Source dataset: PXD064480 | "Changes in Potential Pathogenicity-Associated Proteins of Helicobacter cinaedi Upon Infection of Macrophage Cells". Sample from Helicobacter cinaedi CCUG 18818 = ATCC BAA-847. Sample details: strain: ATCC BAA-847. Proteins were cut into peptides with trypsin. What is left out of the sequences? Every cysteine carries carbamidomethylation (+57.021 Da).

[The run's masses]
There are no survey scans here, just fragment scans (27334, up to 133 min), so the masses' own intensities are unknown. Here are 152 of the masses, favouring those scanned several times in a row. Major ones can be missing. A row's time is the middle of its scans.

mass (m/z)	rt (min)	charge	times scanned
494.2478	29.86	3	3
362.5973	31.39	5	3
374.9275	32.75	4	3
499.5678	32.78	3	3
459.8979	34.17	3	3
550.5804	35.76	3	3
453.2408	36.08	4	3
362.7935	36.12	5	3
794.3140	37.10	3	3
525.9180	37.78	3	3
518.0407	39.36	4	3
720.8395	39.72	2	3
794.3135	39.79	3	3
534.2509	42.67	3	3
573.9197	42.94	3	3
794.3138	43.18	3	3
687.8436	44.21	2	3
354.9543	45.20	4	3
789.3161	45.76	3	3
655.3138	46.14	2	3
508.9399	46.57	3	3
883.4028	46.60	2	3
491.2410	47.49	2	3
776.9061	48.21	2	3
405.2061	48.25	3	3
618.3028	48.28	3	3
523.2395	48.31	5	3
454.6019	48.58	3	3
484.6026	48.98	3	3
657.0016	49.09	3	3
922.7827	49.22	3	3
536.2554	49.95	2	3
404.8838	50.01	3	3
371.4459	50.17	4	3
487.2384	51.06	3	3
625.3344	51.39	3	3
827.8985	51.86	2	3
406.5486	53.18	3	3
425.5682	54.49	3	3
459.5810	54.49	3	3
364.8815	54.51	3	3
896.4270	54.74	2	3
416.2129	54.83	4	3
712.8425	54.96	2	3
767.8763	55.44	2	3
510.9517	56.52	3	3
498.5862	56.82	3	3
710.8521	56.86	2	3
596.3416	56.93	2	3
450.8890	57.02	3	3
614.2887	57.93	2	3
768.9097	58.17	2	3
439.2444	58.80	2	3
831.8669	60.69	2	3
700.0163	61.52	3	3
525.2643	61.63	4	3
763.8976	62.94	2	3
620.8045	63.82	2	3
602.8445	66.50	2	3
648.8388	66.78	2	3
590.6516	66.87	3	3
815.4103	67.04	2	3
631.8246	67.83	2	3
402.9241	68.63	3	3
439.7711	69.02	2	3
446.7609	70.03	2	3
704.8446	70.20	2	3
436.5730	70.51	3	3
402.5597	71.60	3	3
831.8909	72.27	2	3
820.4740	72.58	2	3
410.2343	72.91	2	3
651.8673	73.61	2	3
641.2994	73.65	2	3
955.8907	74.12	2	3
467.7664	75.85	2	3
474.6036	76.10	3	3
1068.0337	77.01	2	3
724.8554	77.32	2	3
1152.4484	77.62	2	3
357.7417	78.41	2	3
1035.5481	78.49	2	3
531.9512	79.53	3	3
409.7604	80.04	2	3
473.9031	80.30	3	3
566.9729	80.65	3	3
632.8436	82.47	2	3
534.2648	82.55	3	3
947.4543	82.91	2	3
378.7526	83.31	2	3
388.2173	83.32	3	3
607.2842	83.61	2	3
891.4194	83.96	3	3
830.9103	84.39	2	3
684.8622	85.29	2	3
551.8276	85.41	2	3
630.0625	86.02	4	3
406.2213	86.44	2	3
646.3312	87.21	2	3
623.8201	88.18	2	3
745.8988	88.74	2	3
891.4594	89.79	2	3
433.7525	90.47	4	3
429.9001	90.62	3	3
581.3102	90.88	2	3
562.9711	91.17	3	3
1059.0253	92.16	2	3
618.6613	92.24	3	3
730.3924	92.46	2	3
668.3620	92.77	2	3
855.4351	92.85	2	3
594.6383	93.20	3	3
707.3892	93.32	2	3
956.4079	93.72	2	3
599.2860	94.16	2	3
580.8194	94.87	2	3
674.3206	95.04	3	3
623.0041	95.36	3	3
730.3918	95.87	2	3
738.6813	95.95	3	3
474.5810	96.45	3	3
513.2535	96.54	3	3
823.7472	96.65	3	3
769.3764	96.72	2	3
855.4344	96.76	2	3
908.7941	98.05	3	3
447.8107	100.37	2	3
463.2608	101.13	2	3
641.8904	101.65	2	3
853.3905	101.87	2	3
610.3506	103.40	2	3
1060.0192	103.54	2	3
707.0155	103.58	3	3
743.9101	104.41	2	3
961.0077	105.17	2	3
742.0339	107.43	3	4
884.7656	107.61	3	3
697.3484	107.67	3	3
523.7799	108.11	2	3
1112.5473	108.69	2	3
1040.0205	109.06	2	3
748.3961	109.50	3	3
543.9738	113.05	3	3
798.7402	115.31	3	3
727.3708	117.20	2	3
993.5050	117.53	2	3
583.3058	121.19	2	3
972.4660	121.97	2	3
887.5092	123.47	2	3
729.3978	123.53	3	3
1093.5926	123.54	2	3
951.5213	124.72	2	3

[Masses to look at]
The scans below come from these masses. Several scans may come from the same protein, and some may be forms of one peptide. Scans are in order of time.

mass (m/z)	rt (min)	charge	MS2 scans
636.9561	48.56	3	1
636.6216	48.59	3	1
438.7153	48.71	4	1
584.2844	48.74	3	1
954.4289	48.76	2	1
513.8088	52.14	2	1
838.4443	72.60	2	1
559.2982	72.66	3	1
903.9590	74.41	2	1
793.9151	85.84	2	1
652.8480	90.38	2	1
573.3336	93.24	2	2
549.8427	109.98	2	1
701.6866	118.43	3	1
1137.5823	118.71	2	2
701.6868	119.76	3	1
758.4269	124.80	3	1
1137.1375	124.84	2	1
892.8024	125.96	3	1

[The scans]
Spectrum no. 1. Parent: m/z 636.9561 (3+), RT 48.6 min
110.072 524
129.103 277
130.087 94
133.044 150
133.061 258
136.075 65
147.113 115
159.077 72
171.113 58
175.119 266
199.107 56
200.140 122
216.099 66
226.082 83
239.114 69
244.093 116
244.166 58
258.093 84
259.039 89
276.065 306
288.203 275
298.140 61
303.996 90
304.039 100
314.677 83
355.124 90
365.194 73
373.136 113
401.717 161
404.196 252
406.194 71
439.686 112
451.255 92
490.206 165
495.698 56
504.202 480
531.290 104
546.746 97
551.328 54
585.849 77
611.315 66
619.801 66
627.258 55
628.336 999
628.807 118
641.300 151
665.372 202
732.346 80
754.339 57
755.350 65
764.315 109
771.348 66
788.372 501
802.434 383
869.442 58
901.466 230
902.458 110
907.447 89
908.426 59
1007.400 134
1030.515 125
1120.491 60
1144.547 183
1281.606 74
Match: DCITHHNEICPNEIR isolated at M+1
Chance of being right: 0.99
Alternative assignments: n/a
Fragment annotation:
175.119: y1
288.203: y2
531.290: y4
628.336: y5
314.677: y5^2
788.372: y6
901.466: y7
1030.515: y8
1144.547: y9
1281.606: y10
641.300: y10^2
276.065: b2
490.206: b4
627.258: b5
764.315: b6
439.686: b7^2
1007.400: b8
504.202: b8^2
1120.491: b9
611.315: y5-NH3
771.348: y6-NH3
495.698: b8-NH3^2
216.099: internal NE-CO
226.082: internal NE-H2O
239.114: internal TH
244.093: internal NE
258.093: internal CP
110.072: H immonium
133.044: C(cam) immonium

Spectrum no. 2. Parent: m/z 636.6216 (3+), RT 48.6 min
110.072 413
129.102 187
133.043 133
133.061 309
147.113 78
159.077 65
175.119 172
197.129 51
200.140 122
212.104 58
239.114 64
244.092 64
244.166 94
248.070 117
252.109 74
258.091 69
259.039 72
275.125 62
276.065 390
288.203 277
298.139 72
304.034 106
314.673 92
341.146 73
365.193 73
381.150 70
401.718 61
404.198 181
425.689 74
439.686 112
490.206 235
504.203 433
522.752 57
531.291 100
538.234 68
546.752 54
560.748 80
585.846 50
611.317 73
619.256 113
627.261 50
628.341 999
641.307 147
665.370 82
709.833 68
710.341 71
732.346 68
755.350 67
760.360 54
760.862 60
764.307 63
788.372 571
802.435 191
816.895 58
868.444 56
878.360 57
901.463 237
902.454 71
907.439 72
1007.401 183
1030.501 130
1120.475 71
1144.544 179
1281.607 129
Match: DCITHHNEICPNEIR
Chance of being right: 0.99
Alternative assignments: n/a
Fragment annotation:
175.119: y1
288.203: y2
531.291: y4
628.341: y5
314.673: y5^2
788.372: y6
901.463: y7
1030.501: y8
1144.544: y9
1281.607: y10
641.307: y10^2
709.833: y11^2
760.360: y12^2
816.895: y13^2
276.065: b2
490.206: b4
627.261: b5
764.307: b6
878.360: b7
439.686: b7^2
1007.401: b8
504.203: b8^2
1120.475: b9
560.748: b9^2
611.317: y5-NH3
248.070: a2
212.104: internal PN
239.114: internal TH
244.092: internal NE
252.109: internal HN
258.091: internal CP
275.125: internal HH
341.146: internal PNE
381.150: internal HNE
110.072: H immonium
133.043: C(cam) immonium
710.341: y11^2 isotope
760.862: y12^2 isotope

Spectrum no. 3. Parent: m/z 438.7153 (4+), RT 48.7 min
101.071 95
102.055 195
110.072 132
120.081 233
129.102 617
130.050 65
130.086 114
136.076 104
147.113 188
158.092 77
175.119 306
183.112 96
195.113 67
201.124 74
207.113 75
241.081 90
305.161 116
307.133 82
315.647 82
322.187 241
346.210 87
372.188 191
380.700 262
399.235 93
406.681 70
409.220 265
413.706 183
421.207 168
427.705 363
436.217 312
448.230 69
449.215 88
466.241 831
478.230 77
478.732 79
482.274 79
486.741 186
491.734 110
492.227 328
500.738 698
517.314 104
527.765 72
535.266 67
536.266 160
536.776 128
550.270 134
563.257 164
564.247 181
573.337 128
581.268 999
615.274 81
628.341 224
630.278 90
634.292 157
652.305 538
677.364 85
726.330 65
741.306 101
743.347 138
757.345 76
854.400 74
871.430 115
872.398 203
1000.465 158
Match: KDDRDLQEVAN[Deamidated]GSFR isolated at M+1
Chance of being right: 0.90
Alternative assignments: n/a
Fragment annotation:
175.119: y1
322.187: y2
409.220: y3
466.241: y4
581.268: y5
652.305: y6
630.278: b5
315.647: b5^2
372.188: b6^2
871.430: b7
436.217: b7^2
1000.465: b8
500.738: b8^2
550.270: b9^2
158.092: y1-NH3
305.161: y2-NH3
448.230: y4-H2O
449.215: y4-NH3
563.257: y5-H2O
564.247: y5-NH3
634.292: y6-H2O
307.133: b5-NH3^2
854.400: b7-NH3
427.705: b7-NH3^2
491.734: b8-H2O^2
492.227: b8-NH3^2
101.071: Q immonium
102.055: E immonium
120.081: F immonium

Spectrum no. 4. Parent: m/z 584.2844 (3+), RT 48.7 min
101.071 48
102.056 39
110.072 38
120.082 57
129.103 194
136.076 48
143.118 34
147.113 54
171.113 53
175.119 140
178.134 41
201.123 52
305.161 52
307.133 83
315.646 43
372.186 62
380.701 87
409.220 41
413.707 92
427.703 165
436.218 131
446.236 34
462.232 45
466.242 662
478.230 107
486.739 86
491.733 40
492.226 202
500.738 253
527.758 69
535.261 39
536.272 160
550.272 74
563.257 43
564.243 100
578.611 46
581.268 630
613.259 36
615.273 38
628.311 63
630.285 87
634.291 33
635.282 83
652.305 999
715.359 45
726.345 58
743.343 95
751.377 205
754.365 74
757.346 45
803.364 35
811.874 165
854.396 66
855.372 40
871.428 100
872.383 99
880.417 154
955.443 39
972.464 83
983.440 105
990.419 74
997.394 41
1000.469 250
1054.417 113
Match: KDDRDLQEVAN[Deamidated]GSFR
Chance of being right: 0.99
Alternative assignments: n/a
Fragment annotation:
175.119: y1
409.220: y3
466.242: y4
581.268: y5
652.305: y6
751.377: y7
880.417: y8
754.365: y13^2
811.874: y14^2
630.285: b5
315.646: b5^2
372.186: b6^2
871.428: b7
436.218: b7^2
1000.469: b8
500.738: b8^2
550.272: b9^2
305.161: y2-NH3
563.257: y5-H2O
564.243: y5-NH3
634.291: y6-H2O
635.282: y6-NH3
803.364: y14-NH3^2
613.259: b5-NH3
307.133: b5-NH3^2
726.345: b6-NH3
854.396: b7-NH3
427.703: b7-NH3^2
983.440: b8-NH3
491.733: b8-H2O^2
492.226: b8-NH3^2
578.611: prec-NH3^3
143.118: internal VA-CO
171.113: internal VA
101.071: Q immonium
102.056: E immonium
120.082: F immonium

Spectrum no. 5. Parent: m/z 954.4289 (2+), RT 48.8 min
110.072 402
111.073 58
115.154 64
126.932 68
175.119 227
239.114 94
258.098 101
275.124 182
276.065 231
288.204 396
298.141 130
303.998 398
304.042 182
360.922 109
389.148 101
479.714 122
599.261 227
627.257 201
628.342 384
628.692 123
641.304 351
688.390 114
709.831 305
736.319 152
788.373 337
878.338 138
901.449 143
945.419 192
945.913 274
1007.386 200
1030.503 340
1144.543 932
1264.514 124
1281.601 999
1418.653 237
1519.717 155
The same neutral mass as scan 2, at another charge and at about the same time. Shared peaks include that scan's y5, y6, y7, y8, y9, y10, y10^2 and y11^2.
Match: DCITHHNEICPNEIR
Chance of being right: 0.99
Alternative assignments: n/a
Fragment annotation:
175.119: y1
288.204: y2
628.342: y5
788.373: y6
901.449: y7
1030.503: y8
1144.543: y9
1281.601: y10
641.304: y10^2
1418.653: y11
709.831: y11^2
1519.717: y12
276.065: b2
389.148: b3
627.257: b5
1007.386: b8
599.261: a5
945.419: prec-H2O^2
945.913: prec-NH3^2
239.114: internal TH
275.124: internal HH
110.072: H immonium
111.073: H immonium isotope

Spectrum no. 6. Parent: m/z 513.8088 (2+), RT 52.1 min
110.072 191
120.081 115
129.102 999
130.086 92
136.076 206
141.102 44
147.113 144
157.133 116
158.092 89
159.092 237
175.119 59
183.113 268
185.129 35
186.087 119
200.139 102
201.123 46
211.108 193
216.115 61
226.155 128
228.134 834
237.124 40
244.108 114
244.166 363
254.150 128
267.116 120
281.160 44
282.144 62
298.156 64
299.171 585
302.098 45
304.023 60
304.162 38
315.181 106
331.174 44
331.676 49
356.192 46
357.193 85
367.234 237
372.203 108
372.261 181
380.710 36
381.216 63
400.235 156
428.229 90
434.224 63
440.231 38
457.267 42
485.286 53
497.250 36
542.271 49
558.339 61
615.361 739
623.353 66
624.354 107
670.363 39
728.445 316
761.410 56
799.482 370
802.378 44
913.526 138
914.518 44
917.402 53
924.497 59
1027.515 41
Match: LNAIGWKPK
Chance of being right: 0.99
Alternative assignments: n/a
Fragment annotation:
147.113: y1
244.166: y2
372.261: y3
558.339: y4
615.361: y5
728.445: y6
799.482: y7
913.526: y8
457.267: y8^2
228.134: b2
299.171: b3
129.102: y1-H2O
130.086: y1-NH3
226.155: y2-H2O
211.108: b2-NH3
281.160: b3-H2O
282.144: b3-NH3
200.139: a2
157.133: internal AI-CO
158.092: internal NA-CO
185.129: internal AI
186.087: internal NA
216.115: internal GW-CO
244.108: internal GW
315.181: internal WK
356.192: internal NAIG
357.193: internal IGW
372.203: internal GWK
428.229: internal AIGW
485.286: internal IGWK
159.092: W immonium

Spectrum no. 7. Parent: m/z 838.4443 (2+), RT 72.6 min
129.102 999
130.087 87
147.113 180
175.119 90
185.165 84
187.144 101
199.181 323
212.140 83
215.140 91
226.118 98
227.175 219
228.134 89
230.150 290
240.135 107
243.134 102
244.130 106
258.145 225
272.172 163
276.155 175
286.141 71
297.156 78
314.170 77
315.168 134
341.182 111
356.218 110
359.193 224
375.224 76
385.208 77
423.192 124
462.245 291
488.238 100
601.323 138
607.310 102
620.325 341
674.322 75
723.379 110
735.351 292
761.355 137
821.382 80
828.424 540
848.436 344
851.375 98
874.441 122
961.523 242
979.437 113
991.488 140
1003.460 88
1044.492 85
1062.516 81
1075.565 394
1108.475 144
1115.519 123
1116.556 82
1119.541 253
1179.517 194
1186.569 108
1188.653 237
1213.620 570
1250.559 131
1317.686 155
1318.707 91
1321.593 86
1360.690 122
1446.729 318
Match: TKEELNLLDSASVEK
Chance of being right: 0.99
Alternative assignments: n/a
Fragment annotation:
147.113: y1
276.155: y2
375.224: y3
620.325: y6
735.351: y7
848.436: y8
961.523: y9
1075.565: y10
1188.653: y11
1317.686: y12
1446.729: y13
230.150: b2
359.193: b3
488.238: b4
601.323: b5
129.102: y1-H2O
130.087: y1-NH3
258.145: y2-H2O
212.140: b2-H2O
341.182: b3-H2O
Apparently also in the isolation window: LLEAAAEQDEALM[Oxidation]EK [z=2] - b2 227.175, b3 356.218, y3 423.192, y5 607.310, y8 979.437, y10 1179.517, y11 1250.559, y12 1321.593

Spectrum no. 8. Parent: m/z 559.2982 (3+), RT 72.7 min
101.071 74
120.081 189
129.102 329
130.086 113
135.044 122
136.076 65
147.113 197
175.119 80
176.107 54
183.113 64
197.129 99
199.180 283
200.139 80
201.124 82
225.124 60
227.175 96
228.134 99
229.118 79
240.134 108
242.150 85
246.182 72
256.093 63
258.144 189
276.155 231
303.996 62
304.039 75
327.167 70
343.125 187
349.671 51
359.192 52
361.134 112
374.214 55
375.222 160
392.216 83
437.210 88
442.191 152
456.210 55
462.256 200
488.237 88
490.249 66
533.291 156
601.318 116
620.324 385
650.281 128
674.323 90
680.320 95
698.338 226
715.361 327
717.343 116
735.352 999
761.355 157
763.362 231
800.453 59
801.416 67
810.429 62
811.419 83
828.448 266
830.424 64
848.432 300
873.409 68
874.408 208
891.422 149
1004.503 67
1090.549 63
The same neutral mass as scan 7, in a different charge state and at about the same time. Shared peaks include that scan's b4, b5, y1, y2, y3, y6, y7 and y8.
Match: TKEELNLLDSASVEK
Chance of being right: 0.99
Alternative assignments: n/a
Fragment annotation:
147.113: y1
276.155: y2
375.222: y3
462.256: y4
533.291: y5
620.324: y6
735.352: y7
848.432: y8
359.192: b3
488.237: b4
601.318: b5
715.361: b6
828.448: b7
129.102: y1-H2O
130.086: y1-NH3
258.144: y2-H2O
717.343: y7-H2O
830.424: y8-H2O
698.338: b6-NH3
349.671: b6-NH3^2
810.429: b7-H2O
811.419: b7-NH3
800.453: a7
199.180: internal LL-CO
200.139: internal LN-CO
201.124: internal LD-CO
227.175: internal LL
228.134: internal LN
229.118: internal LD
361.134: internal DSAS

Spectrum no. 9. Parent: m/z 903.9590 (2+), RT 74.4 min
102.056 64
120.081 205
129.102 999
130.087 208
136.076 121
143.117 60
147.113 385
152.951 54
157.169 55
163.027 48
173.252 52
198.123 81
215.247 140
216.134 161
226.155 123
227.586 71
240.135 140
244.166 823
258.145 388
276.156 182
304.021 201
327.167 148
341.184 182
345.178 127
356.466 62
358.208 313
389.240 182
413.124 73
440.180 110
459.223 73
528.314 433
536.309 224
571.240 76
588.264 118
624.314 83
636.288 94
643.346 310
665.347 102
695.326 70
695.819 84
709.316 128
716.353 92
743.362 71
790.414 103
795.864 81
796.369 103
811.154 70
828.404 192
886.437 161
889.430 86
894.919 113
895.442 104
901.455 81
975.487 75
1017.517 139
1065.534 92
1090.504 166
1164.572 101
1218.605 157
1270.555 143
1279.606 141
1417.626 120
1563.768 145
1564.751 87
Match: KGLNNNTFQFN[Deamidated]GINPK
Chance of being right: 0.90
Alternative assignments: n/a
Fragment annotation:
147.113: y1
244.166: y2
358.208: y3
528.314: y5
643.346: y6
790.414: y7
1065.534: y9
1017.517: b9
1164.572: b10
1279.606: b11
1563.768: b14
129.102: y1-H2O
130.087: y1-NH3
226.155: y2-H2O
341.184: y3-NH3
901.455: y8-NH3
624.314: b6-NH3
716.353: b13-H2O^2
895.442: prec-NH3^2
120.081: F immonium

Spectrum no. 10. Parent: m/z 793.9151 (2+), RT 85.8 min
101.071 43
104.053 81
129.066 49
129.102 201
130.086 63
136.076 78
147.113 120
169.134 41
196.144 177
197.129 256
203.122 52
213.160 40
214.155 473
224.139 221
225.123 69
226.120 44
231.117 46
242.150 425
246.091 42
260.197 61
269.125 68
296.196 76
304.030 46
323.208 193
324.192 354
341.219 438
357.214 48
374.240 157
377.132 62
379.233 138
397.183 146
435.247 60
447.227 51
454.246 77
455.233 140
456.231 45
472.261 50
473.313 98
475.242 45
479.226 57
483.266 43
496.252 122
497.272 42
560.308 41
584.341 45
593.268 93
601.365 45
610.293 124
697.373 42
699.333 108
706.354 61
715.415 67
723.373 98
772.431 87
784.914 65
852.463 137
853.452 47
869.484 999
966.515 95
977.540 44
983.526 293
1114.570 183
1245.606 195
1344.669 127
Match: QLVMMNPGNQVNLK isolated at M+1
Chance of being right: 0.99
Alternative assignments: n/a
Fragment annotation:
147.113: y1
260.197: y2
374.240: y3
473.313: y4
601.365: y5
715.415: y6
772.431: y7
869.484: y8
435.247: y8^2
983.526: y9
1114.570: y10
1245.606: y11
1344.669: y12
242.150: b2
341.219: b3
472.261: b4
129.102: y1-H2O
130.086: y1-NH3
357.214: y3-NH3
584.341: y5-NH3
852.463: y8-NH3
224.139: b2-H2O
225.123: b2-NH3
323.208: b3-H2O
324.192: b3-NH3
454.246: b4-H2O
455.233: b4-NH3
699.333: b6-H2O
101.071: a1
214.155: a2
203.122: internal VM-CO
213.160: internal LV
231.117: internal VM
246.091: internal MN
269.125: internal NPG
377.132: internal MMN
397.183: internal PGNQ
475.242: internal LVMM
496.252: internal PGNQV
610.293: internal PGNQVN
104.053: M immonium

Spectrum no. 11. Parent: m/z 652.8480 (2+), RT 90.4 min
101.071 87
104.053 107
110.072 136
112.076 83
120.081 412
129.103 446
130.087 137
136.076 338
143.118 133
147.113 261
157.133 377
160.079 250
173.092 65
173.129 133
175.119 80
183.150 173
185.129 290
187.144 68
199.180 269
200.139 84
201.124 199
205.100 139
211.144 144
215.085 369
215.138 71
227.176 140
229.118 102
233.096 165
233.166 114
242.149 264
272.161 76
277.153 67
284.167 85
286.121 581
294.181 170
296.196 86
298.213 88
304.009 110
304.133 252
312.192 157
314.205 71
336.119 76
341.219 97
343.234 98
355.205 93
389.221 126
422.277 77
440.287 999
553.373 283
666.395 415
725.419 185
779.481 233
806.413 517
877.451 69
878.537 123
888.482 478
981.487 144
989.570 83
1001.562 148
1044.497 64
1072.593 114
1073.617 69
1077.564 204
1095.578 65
Match: MTAIYGDLPPVK
Chance of being right: 0.99
Alternative assignments: n/a
Fragment annotation:
147.113: y1
343.234: y3
440.287: y4
553.373: y5
725.419: y7
888.482: y8
1001.562: y9
233.096: b2
304.133: b3
129.103: y1-H2O
130.087: y1-NH3
422.277: y4-H2O
215.085: b2-H2O
286.121: b3-H2O
205.100: a2
294.181: internal PPV
336.119: internal YGD
104.053: M immonium
136.076: Y immonium

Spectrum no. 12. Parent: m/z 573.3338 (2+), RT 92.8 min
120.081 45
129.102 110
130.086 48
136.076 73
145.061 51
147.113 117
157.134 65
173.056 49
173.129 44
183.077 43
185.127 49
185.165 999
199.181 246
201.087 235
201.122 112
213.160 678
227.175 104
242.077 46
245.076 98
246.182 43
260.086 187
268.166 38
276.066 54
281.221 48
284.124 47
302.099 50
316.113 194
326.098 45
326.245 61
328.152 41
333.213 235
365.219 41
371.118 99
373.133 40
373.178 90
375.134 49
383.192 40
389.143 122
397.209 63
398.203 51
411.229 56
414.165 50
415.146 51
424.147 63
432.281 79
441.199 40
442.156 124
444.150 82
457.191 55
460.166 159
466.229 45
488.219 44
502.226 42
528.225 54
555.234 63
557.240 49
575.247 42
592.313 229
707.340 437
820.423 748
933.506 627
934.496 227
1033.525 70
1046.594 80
Match: VLILDCVSVK
Chance of being right: 0.99
Alternative assignments: n/a
Fragment annotation:
147.113: y1
246.182: y2
333.213: y3
432.281: y4
592.313: y5
707.340: y6
820.423: y7
933.506: y8
1046.594: y9
213.160: b2
326.245: b3
129.102: y1-H2O
130.086: y1-NH3
185.165: a2
199.181: internal LI-CO
227.175: internal LI
276.066: internal DC
375.134: internal DCV
488.219: internal LDCV

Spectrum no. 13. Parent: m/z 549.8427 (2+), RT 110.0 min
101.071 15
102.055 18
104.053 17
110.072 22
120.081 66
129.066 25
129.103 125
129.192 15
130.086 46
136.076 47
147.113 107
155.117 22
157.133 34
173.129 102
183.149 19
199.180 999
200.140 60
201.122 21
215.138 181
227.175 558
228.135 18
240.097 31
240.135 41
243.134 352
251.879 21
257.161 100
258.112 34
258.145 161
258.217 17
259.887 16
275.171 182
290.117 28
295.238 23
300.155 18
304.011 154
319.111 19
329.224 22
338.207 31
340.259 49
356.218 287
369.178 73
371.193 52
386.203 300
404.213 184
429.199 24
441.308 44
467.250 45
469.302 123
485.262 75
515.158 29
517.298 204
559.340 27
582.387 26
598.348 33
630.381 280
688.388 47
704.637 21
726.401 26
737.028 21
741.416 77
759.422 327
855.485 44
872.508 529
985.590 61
Match: LLLELIEQK
Chance of being right: 0.99
Alternative assignments: n/a
Fragment annotation:
147.113: y1
275.171: y2
404.213: y3
517.298: y4
630.381: y5
759.422: y6
872.508: y7
985.590: y8
227.175: b2
340.259: b3
469.302: b4
582.387: b5
129.103: y1-H2O
130.086: y1-NH3
257.161: y2-H2O
258.145: y2-NH3
386.203: y3-H2O
741.416: y6-H2O
855.485: y7-NH3
199.180: a2
441.308: a4
215.138: internal LE-CO
243.134: internal LE
338.207: internal LLE-H2O
356.218: internal LLE
371.193: internal IEQ
485.262: internal ELIE
101.071: Q immonium
102.055: E immonium

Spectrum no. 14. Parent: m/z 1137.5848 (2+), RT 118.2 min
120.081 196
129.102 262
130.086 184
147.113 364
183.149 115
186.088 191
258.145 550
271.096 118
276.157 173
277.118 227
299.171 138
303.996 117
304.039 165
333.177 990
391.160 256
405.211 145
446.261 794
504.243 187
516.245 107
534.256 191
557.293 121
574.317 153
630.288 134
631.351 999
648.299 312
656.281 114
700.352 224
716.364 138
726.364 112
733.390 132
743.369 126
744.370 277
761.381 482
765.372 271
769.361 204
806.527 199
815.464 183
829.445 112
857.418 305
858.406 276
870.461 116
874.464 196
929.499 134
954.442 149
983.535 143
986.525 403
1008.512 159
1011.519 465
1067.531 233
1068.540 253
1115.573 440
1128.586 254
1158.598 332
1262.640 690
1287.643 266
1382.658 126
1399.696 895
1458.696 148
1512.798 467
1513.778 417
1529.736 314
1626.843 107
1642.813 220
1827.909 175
Match: SGIFENILHFEGNAIGQIGEK isolated at M+1
Chance of being right: 0.99
Alternative assignments: n/a
Fragment annotation:
147.113: y1
276.157: y2
333.177: y3
446.261: y4
574.317: y5
631.351: y6
815.464: y8
929.499: y9
986.525: y10
1115.573: y11
1262.640: y12
1399.696: y13
700.352: y13^2
1512.798: y14
870.461: y16^2
1008.512: y18^2
258.145: b3
405.211: b4
534.256: b5
648.299: b6
761.381: b7
874.464: b8
1011.519: b9
1158.598: b10
1287.643: b11
1458.696: b13
1529.736: b14
765.372: b14^2
1642.813: b15
1827.909: b17
129.102: y1-H2O
130.086: y1-NH3
557.293: y5-NH3
1382.658: y13-NH3
516.245: b5-H2O
630.288: b6-H2O
743.369: b7-H2O
733.390: a7
983.535: a9
1128.586: prec-NH3^2
186.088: internal NA
277.118: internal FE
299.171: internal NAI
391.160: internal FEN
504.243: internal IFEN
120.081: F immonium
744.370: b7-H2O isotope

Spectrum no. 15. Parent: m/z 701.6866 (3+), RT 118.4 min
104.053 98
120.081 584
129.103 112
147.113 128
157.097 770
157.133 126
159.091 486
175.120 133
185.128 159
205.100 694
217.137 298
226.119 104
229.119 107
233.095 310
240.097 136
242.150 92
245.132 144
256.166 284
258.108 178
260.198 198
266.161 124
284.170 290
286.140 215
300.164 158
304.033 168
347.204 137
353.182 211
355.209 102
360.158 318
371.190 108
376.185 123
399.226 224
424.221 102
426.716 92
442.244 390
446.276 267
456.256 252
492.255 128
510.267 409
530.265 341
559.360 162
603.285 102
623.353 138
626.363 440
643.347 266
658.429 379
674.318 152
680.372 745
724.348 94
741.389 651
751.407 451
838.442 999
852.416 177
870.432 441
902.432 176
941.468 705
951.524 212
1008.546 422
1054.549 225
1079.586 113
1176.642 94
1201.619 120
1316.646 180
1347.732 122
Match: TMEQLALDFLAEN[Deamidated]GITAHK
Chance of being right: 0.99
Alternative assignments: n/a
Fragment annotation:
147.113: y1
284.170: y2
355.209: y3
456.256: y4
626.363: y6
741.389: y7
870.432: y8
941.468: y9
1054.549: y10
1201.619: y11
1316.646: y12
233.095: b2
603.285: b5
674.318: b6
902.432: b8
129.103: y1-H2O
266.161: y2-H2O
852.416: y8-H2O
426.716: y8-H2O^2
205.100: a2
286.140: internal N[Deamidated]GI
353.182: internal EQL-H2O
371.190: internal EQL
376.185: internal LDF
104.053: M immonium
120.081: F immonium

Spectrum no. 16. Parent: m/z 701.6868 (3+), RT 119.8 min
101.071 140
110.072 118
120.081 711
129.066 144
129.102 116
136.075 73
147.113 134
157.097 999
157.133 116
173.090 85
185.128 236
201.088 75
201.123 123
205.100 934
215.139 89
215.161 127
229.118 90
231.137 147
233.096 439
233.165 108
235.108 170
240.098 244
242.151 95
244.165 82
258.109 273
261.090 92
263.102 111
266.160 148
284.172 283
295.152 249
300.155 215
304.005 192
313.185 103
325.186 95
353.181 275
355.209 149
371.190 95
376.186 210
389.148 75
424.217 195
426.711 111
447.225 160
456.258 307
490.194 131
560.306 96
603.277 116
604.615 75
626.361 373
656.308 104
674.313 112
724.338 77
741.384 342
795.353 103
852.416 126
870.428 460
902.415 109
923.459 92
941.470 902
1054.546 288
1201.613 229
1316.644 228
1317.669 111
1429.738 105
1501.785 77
Same precursor as scan 15. Shared peaks include that scan's y4, y6, y7, y8, y9, y10, y11 and y12.
Match: TMEQLALDFLAEN[Deamidated]GITAHK
Chance of being right: 0.99
Alternative assignments: n/a
Fragment annotation:
147.113: y1
284.172: y2
355.209: y3
456.258: y4
626.361: y6
741.384: y7
870.428: y8
941.470: y9
1054.546: y10
1201.613: y11
1316.644: y12
1429.738: y13
233.096: b2
490.194: b4
603.277: b5
674.313: b6
902.415: b8
129.102: y1-H2O
266.160: y2-H2O
852.416: y8-H2O
426.711: y8-H2O^2
923.459: y9-H2O
656.308: b6-H2O
205.100: a2
157.133: internal LA-CO
173.090: internal TA
185.128: internal LA
201.088: internal AE
201.123: internal LD-CO
215.139: internal IT
229.118: internal LD
235.108: internal DF-CO
240.098: internal EQ-H2O
242.151: internal QL
258.109: internal EQ
261.090: internal ME
263.102: internal DF
300.155: internal ALD
313.185: internal QLA
353.181: internal EQL-H2O
371.190: internal EQL
376.186: internal LDF
389.148: internal MEQ
447.225: internal ALDF
101.071: Q immonium
110.072: H immonium
120.081: F immonium

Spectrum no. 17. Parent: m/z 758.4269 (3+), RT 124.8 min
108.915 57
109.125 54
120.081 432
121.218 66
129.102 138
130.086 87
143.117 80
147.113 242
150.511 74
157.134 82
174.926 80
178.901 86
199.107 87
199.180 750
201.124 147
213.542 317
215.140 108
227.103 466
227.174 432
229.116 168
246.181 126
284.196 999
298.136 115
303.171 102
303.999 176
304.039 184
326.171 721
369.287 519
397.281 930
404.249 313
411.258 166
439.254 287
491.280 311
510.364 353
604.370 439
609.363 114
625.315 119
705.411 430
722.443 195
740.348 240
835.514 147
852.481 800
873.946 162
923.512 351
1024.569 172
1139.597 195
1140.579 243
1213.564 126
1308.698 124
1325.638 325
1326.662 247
Match: IIGIIPEVIGEDTAFTLSSAVK
Chance of being right: 0.99
Alternative assignments: n/a
Fragment annotation:
147.113: y1
246.181: y2
404.249: y4
491.280: y5
604.370: y6
705.411: y7
852.481: y8
923.512: y9
1024.569: y10
1139.597: y11
1325.638: y13
227.174: b2
284.196: b3
397.281: b4
510.364: b5
835.514: b8
129.102: y1-H2O
130.086: y1-NH3
873.946: y17-NH3^2
199.180: a2
369.287: a4
199.107: internal PE-CO
201.124: internal LS
215.140: internal TL
227.103: internal PE
229.116: internal EV
326.171: internal PEV
439.254: internal IPEV
625.315: internal PEVIGE
120.081: F immonium

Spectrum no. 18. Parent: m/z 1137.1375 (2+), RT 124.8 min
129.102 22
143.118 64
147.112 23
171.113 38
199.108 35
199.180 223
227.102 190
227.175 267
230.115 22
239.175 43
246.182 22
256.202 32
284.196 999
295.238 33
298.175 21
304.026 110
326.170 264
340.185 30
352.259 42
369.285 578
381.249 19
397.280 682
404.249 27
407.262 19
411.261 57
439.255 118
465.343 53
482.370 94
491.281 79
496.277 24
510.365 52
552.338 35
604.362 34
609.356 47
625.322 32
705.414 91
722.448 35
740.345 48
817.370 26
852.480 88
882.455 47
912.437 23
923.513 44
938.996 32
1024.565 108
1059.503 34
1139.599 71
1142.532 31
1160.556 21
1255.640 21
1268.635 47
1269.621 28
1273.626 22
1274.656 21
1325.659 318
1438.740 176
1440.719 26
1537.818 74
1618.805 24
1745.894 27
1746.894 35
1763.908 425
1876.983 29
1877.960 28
Same neutral mass as scan 17, at another charge and at about the same time. The peaks in common include scan 17's y5, y6, y7, y8, y9, y10, y11 and y13.
Match: IIGIIPEVIGEDTAFTLSSAVK
Chance of being right: 0.99
Alternative assignments: n/a
Fragment annotation:
147.112: y1
246.182: y2
404.249: y4
491.281: y5
604.362: y6
705.414: y7
852.480: y8
923.513: y9
1024.565: y10
1139.599: y11
1268.635: y12
1325.659: y13
1438.740: y14
1537.818: y15
1763.908: y17
882.455: y17^2
1876.983: y18
938.996: y18^2
227.175: b2
284.196: b3
397.280: b4
510.365: b5
129.102: y1-H2O
1745.894: y17-H2O
199.180: a2
256.202: a3
369.285: a4
482.370: a5
143.118: internal IG-CO
171.113: internal IG
199.108: internal PE-CO
227.102: internal PE
326.170: internal PEV
340.185: internal IPE
381.249: internal GIIP
439.255: internal IPEV
496.277: internal PEVIG
625.322: internal PEVIGE
1746.894: y17-H2O isotope

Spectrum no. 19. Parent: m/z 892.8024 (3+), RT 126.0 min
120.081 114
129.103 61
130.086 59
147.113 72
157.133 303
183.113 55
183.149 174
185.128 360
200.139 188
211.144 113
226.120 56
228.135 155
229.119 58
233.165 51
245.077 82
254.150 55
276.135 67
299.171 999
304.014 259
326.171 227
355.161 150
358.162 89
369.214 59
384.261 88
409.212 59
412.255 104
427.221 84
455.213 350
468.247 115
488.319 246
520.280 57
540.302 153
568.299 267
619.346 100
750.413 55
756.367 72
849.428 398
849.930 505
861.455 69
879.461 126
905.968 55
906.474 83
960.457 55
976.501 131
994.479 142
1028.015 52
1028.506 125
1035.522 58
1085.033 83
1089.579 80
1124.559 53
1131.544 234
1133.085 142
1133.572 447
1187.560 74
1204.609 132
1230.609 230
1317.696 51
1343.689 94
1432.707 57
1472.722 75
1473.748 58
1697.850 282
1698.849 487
Match: ALNLPLDELPQEIVHDEFDLLSR
Chance of being right: 0.99
Alternative assignments: n/a
Fragment annotation:
488.319: y4
750.413: y6
879.461: y7
994.479: y8
1131.544: y9
1230.609: y10
1343.689: y11
1472.722: y12
1697.850: y14
849.428: y14^2
905.968: y15^2
1028.015: y17^2
185.128: b2
299.171: b3
412.255: b4
861.455: y7-H2O
1124.559: y19-NH3^2
157.133: a2
384.261: a4
183.149: internal LP-CO
200.139: internal LN-CO
211.144: internal LP
226.120: internal PQ
228.135: internal LN
229.119: internal LD
245.077: internal DE
326.171: internal PLD
355.161: internal PQE
358.162: internal LDE
455.213: internal PLDE
468.247: internal ELPQ
568.299: internal PLDEL
120.081: F immonium
849.930: y14^2 isotope
906.474: y15^2 isotope
1698.849: y14 isotope

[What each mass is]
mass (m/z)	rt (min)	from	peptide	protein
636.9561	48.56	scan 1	DCITHHNEICPNEIR isolated at M+1	fcl
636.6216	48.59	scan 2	DCITHHNEICPNEIR	fcl
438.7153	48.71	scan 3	KDDRDLQEVAN[Deamidated]GSFR isolated at M+1	hyaD/hupD
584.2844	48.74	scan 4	KDDRDLQEVAN[Deamidated]GSFR	hyaD/hupD
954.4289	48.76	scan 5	DCITHHNEICPNEIR	fcl
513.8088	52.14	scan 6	LNAIGWKPK	fcl
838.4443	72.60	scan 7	TKEELNLLDSASVEK	fcl
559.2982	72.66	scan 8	TKEELNLLDSASVEK	fcl
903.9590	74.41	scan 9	KGLNNNTFQFN[Deamidated]GINPK	Type II restriction endonuclease (A0AAI8MR17)
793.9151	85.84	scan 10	QLVMMNPGNQVNLK isolated at M+1	Type II restriction endonuclease (A0AAI8MR17)
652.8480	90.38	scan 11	MTAIYGDLPPVK	hyaD/hupD
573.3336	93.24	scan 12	VLILDCVSVK	hyaD/hupD
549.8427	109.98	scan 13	LLLELIEQK	Type II restriction endonuclease (A0AAI8MR17)
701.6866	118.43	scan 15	TMEQLALDFLAEN[Deamidated]GITAHK	hyaD/hupD
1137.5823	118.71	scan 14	SGIFENILHFEGNAIGQIGEK isolated at M+1	Type II restriction endonuclease (A0AAI8MR17)
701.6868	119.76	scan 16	TMEQLALDFLAEN[Deamidated]GITAHK	hyaD/hupD
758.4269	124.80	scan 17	IIGIIPEVIGEDTAFTLSSAVK	hyaD/hupD
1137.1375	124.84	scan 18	IIGIIPEVIGEDTAFTLSSAVK	hyaD/hupD
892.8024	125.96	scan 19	ALNLPLDELPQEIVHDEFDLLSR	Type II restriction endonuclease (A0AAI8MR17)

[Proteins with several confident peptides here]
- Scans 1, 2, 5, 6, 7 and 8: 3 peptides of GDP-L-fucose synthase (fcl, A0AAI8MNL3). These scans cover residues 36-50, 261-275 and 326-334 of its 352 residues.
- Scans 3, 4, 11, 12, 15, 16, 17 and 18: 5 peptides of Hydrogenase expression/formation protein (hyaD/hupD, A0AAI8QFW6). These scans cover residues 60-69, 105-138 and 143-176 of its 179 residues.
- Scans 9, 10, 13, 14 and 19: 5 peptides of Type II restriction endonuclease (HCBAA847_2272, A0AAI8MR17). These scans cover residues 6-14, 24-44, 52-74, 85-100 and 146-159 of its 183 residues.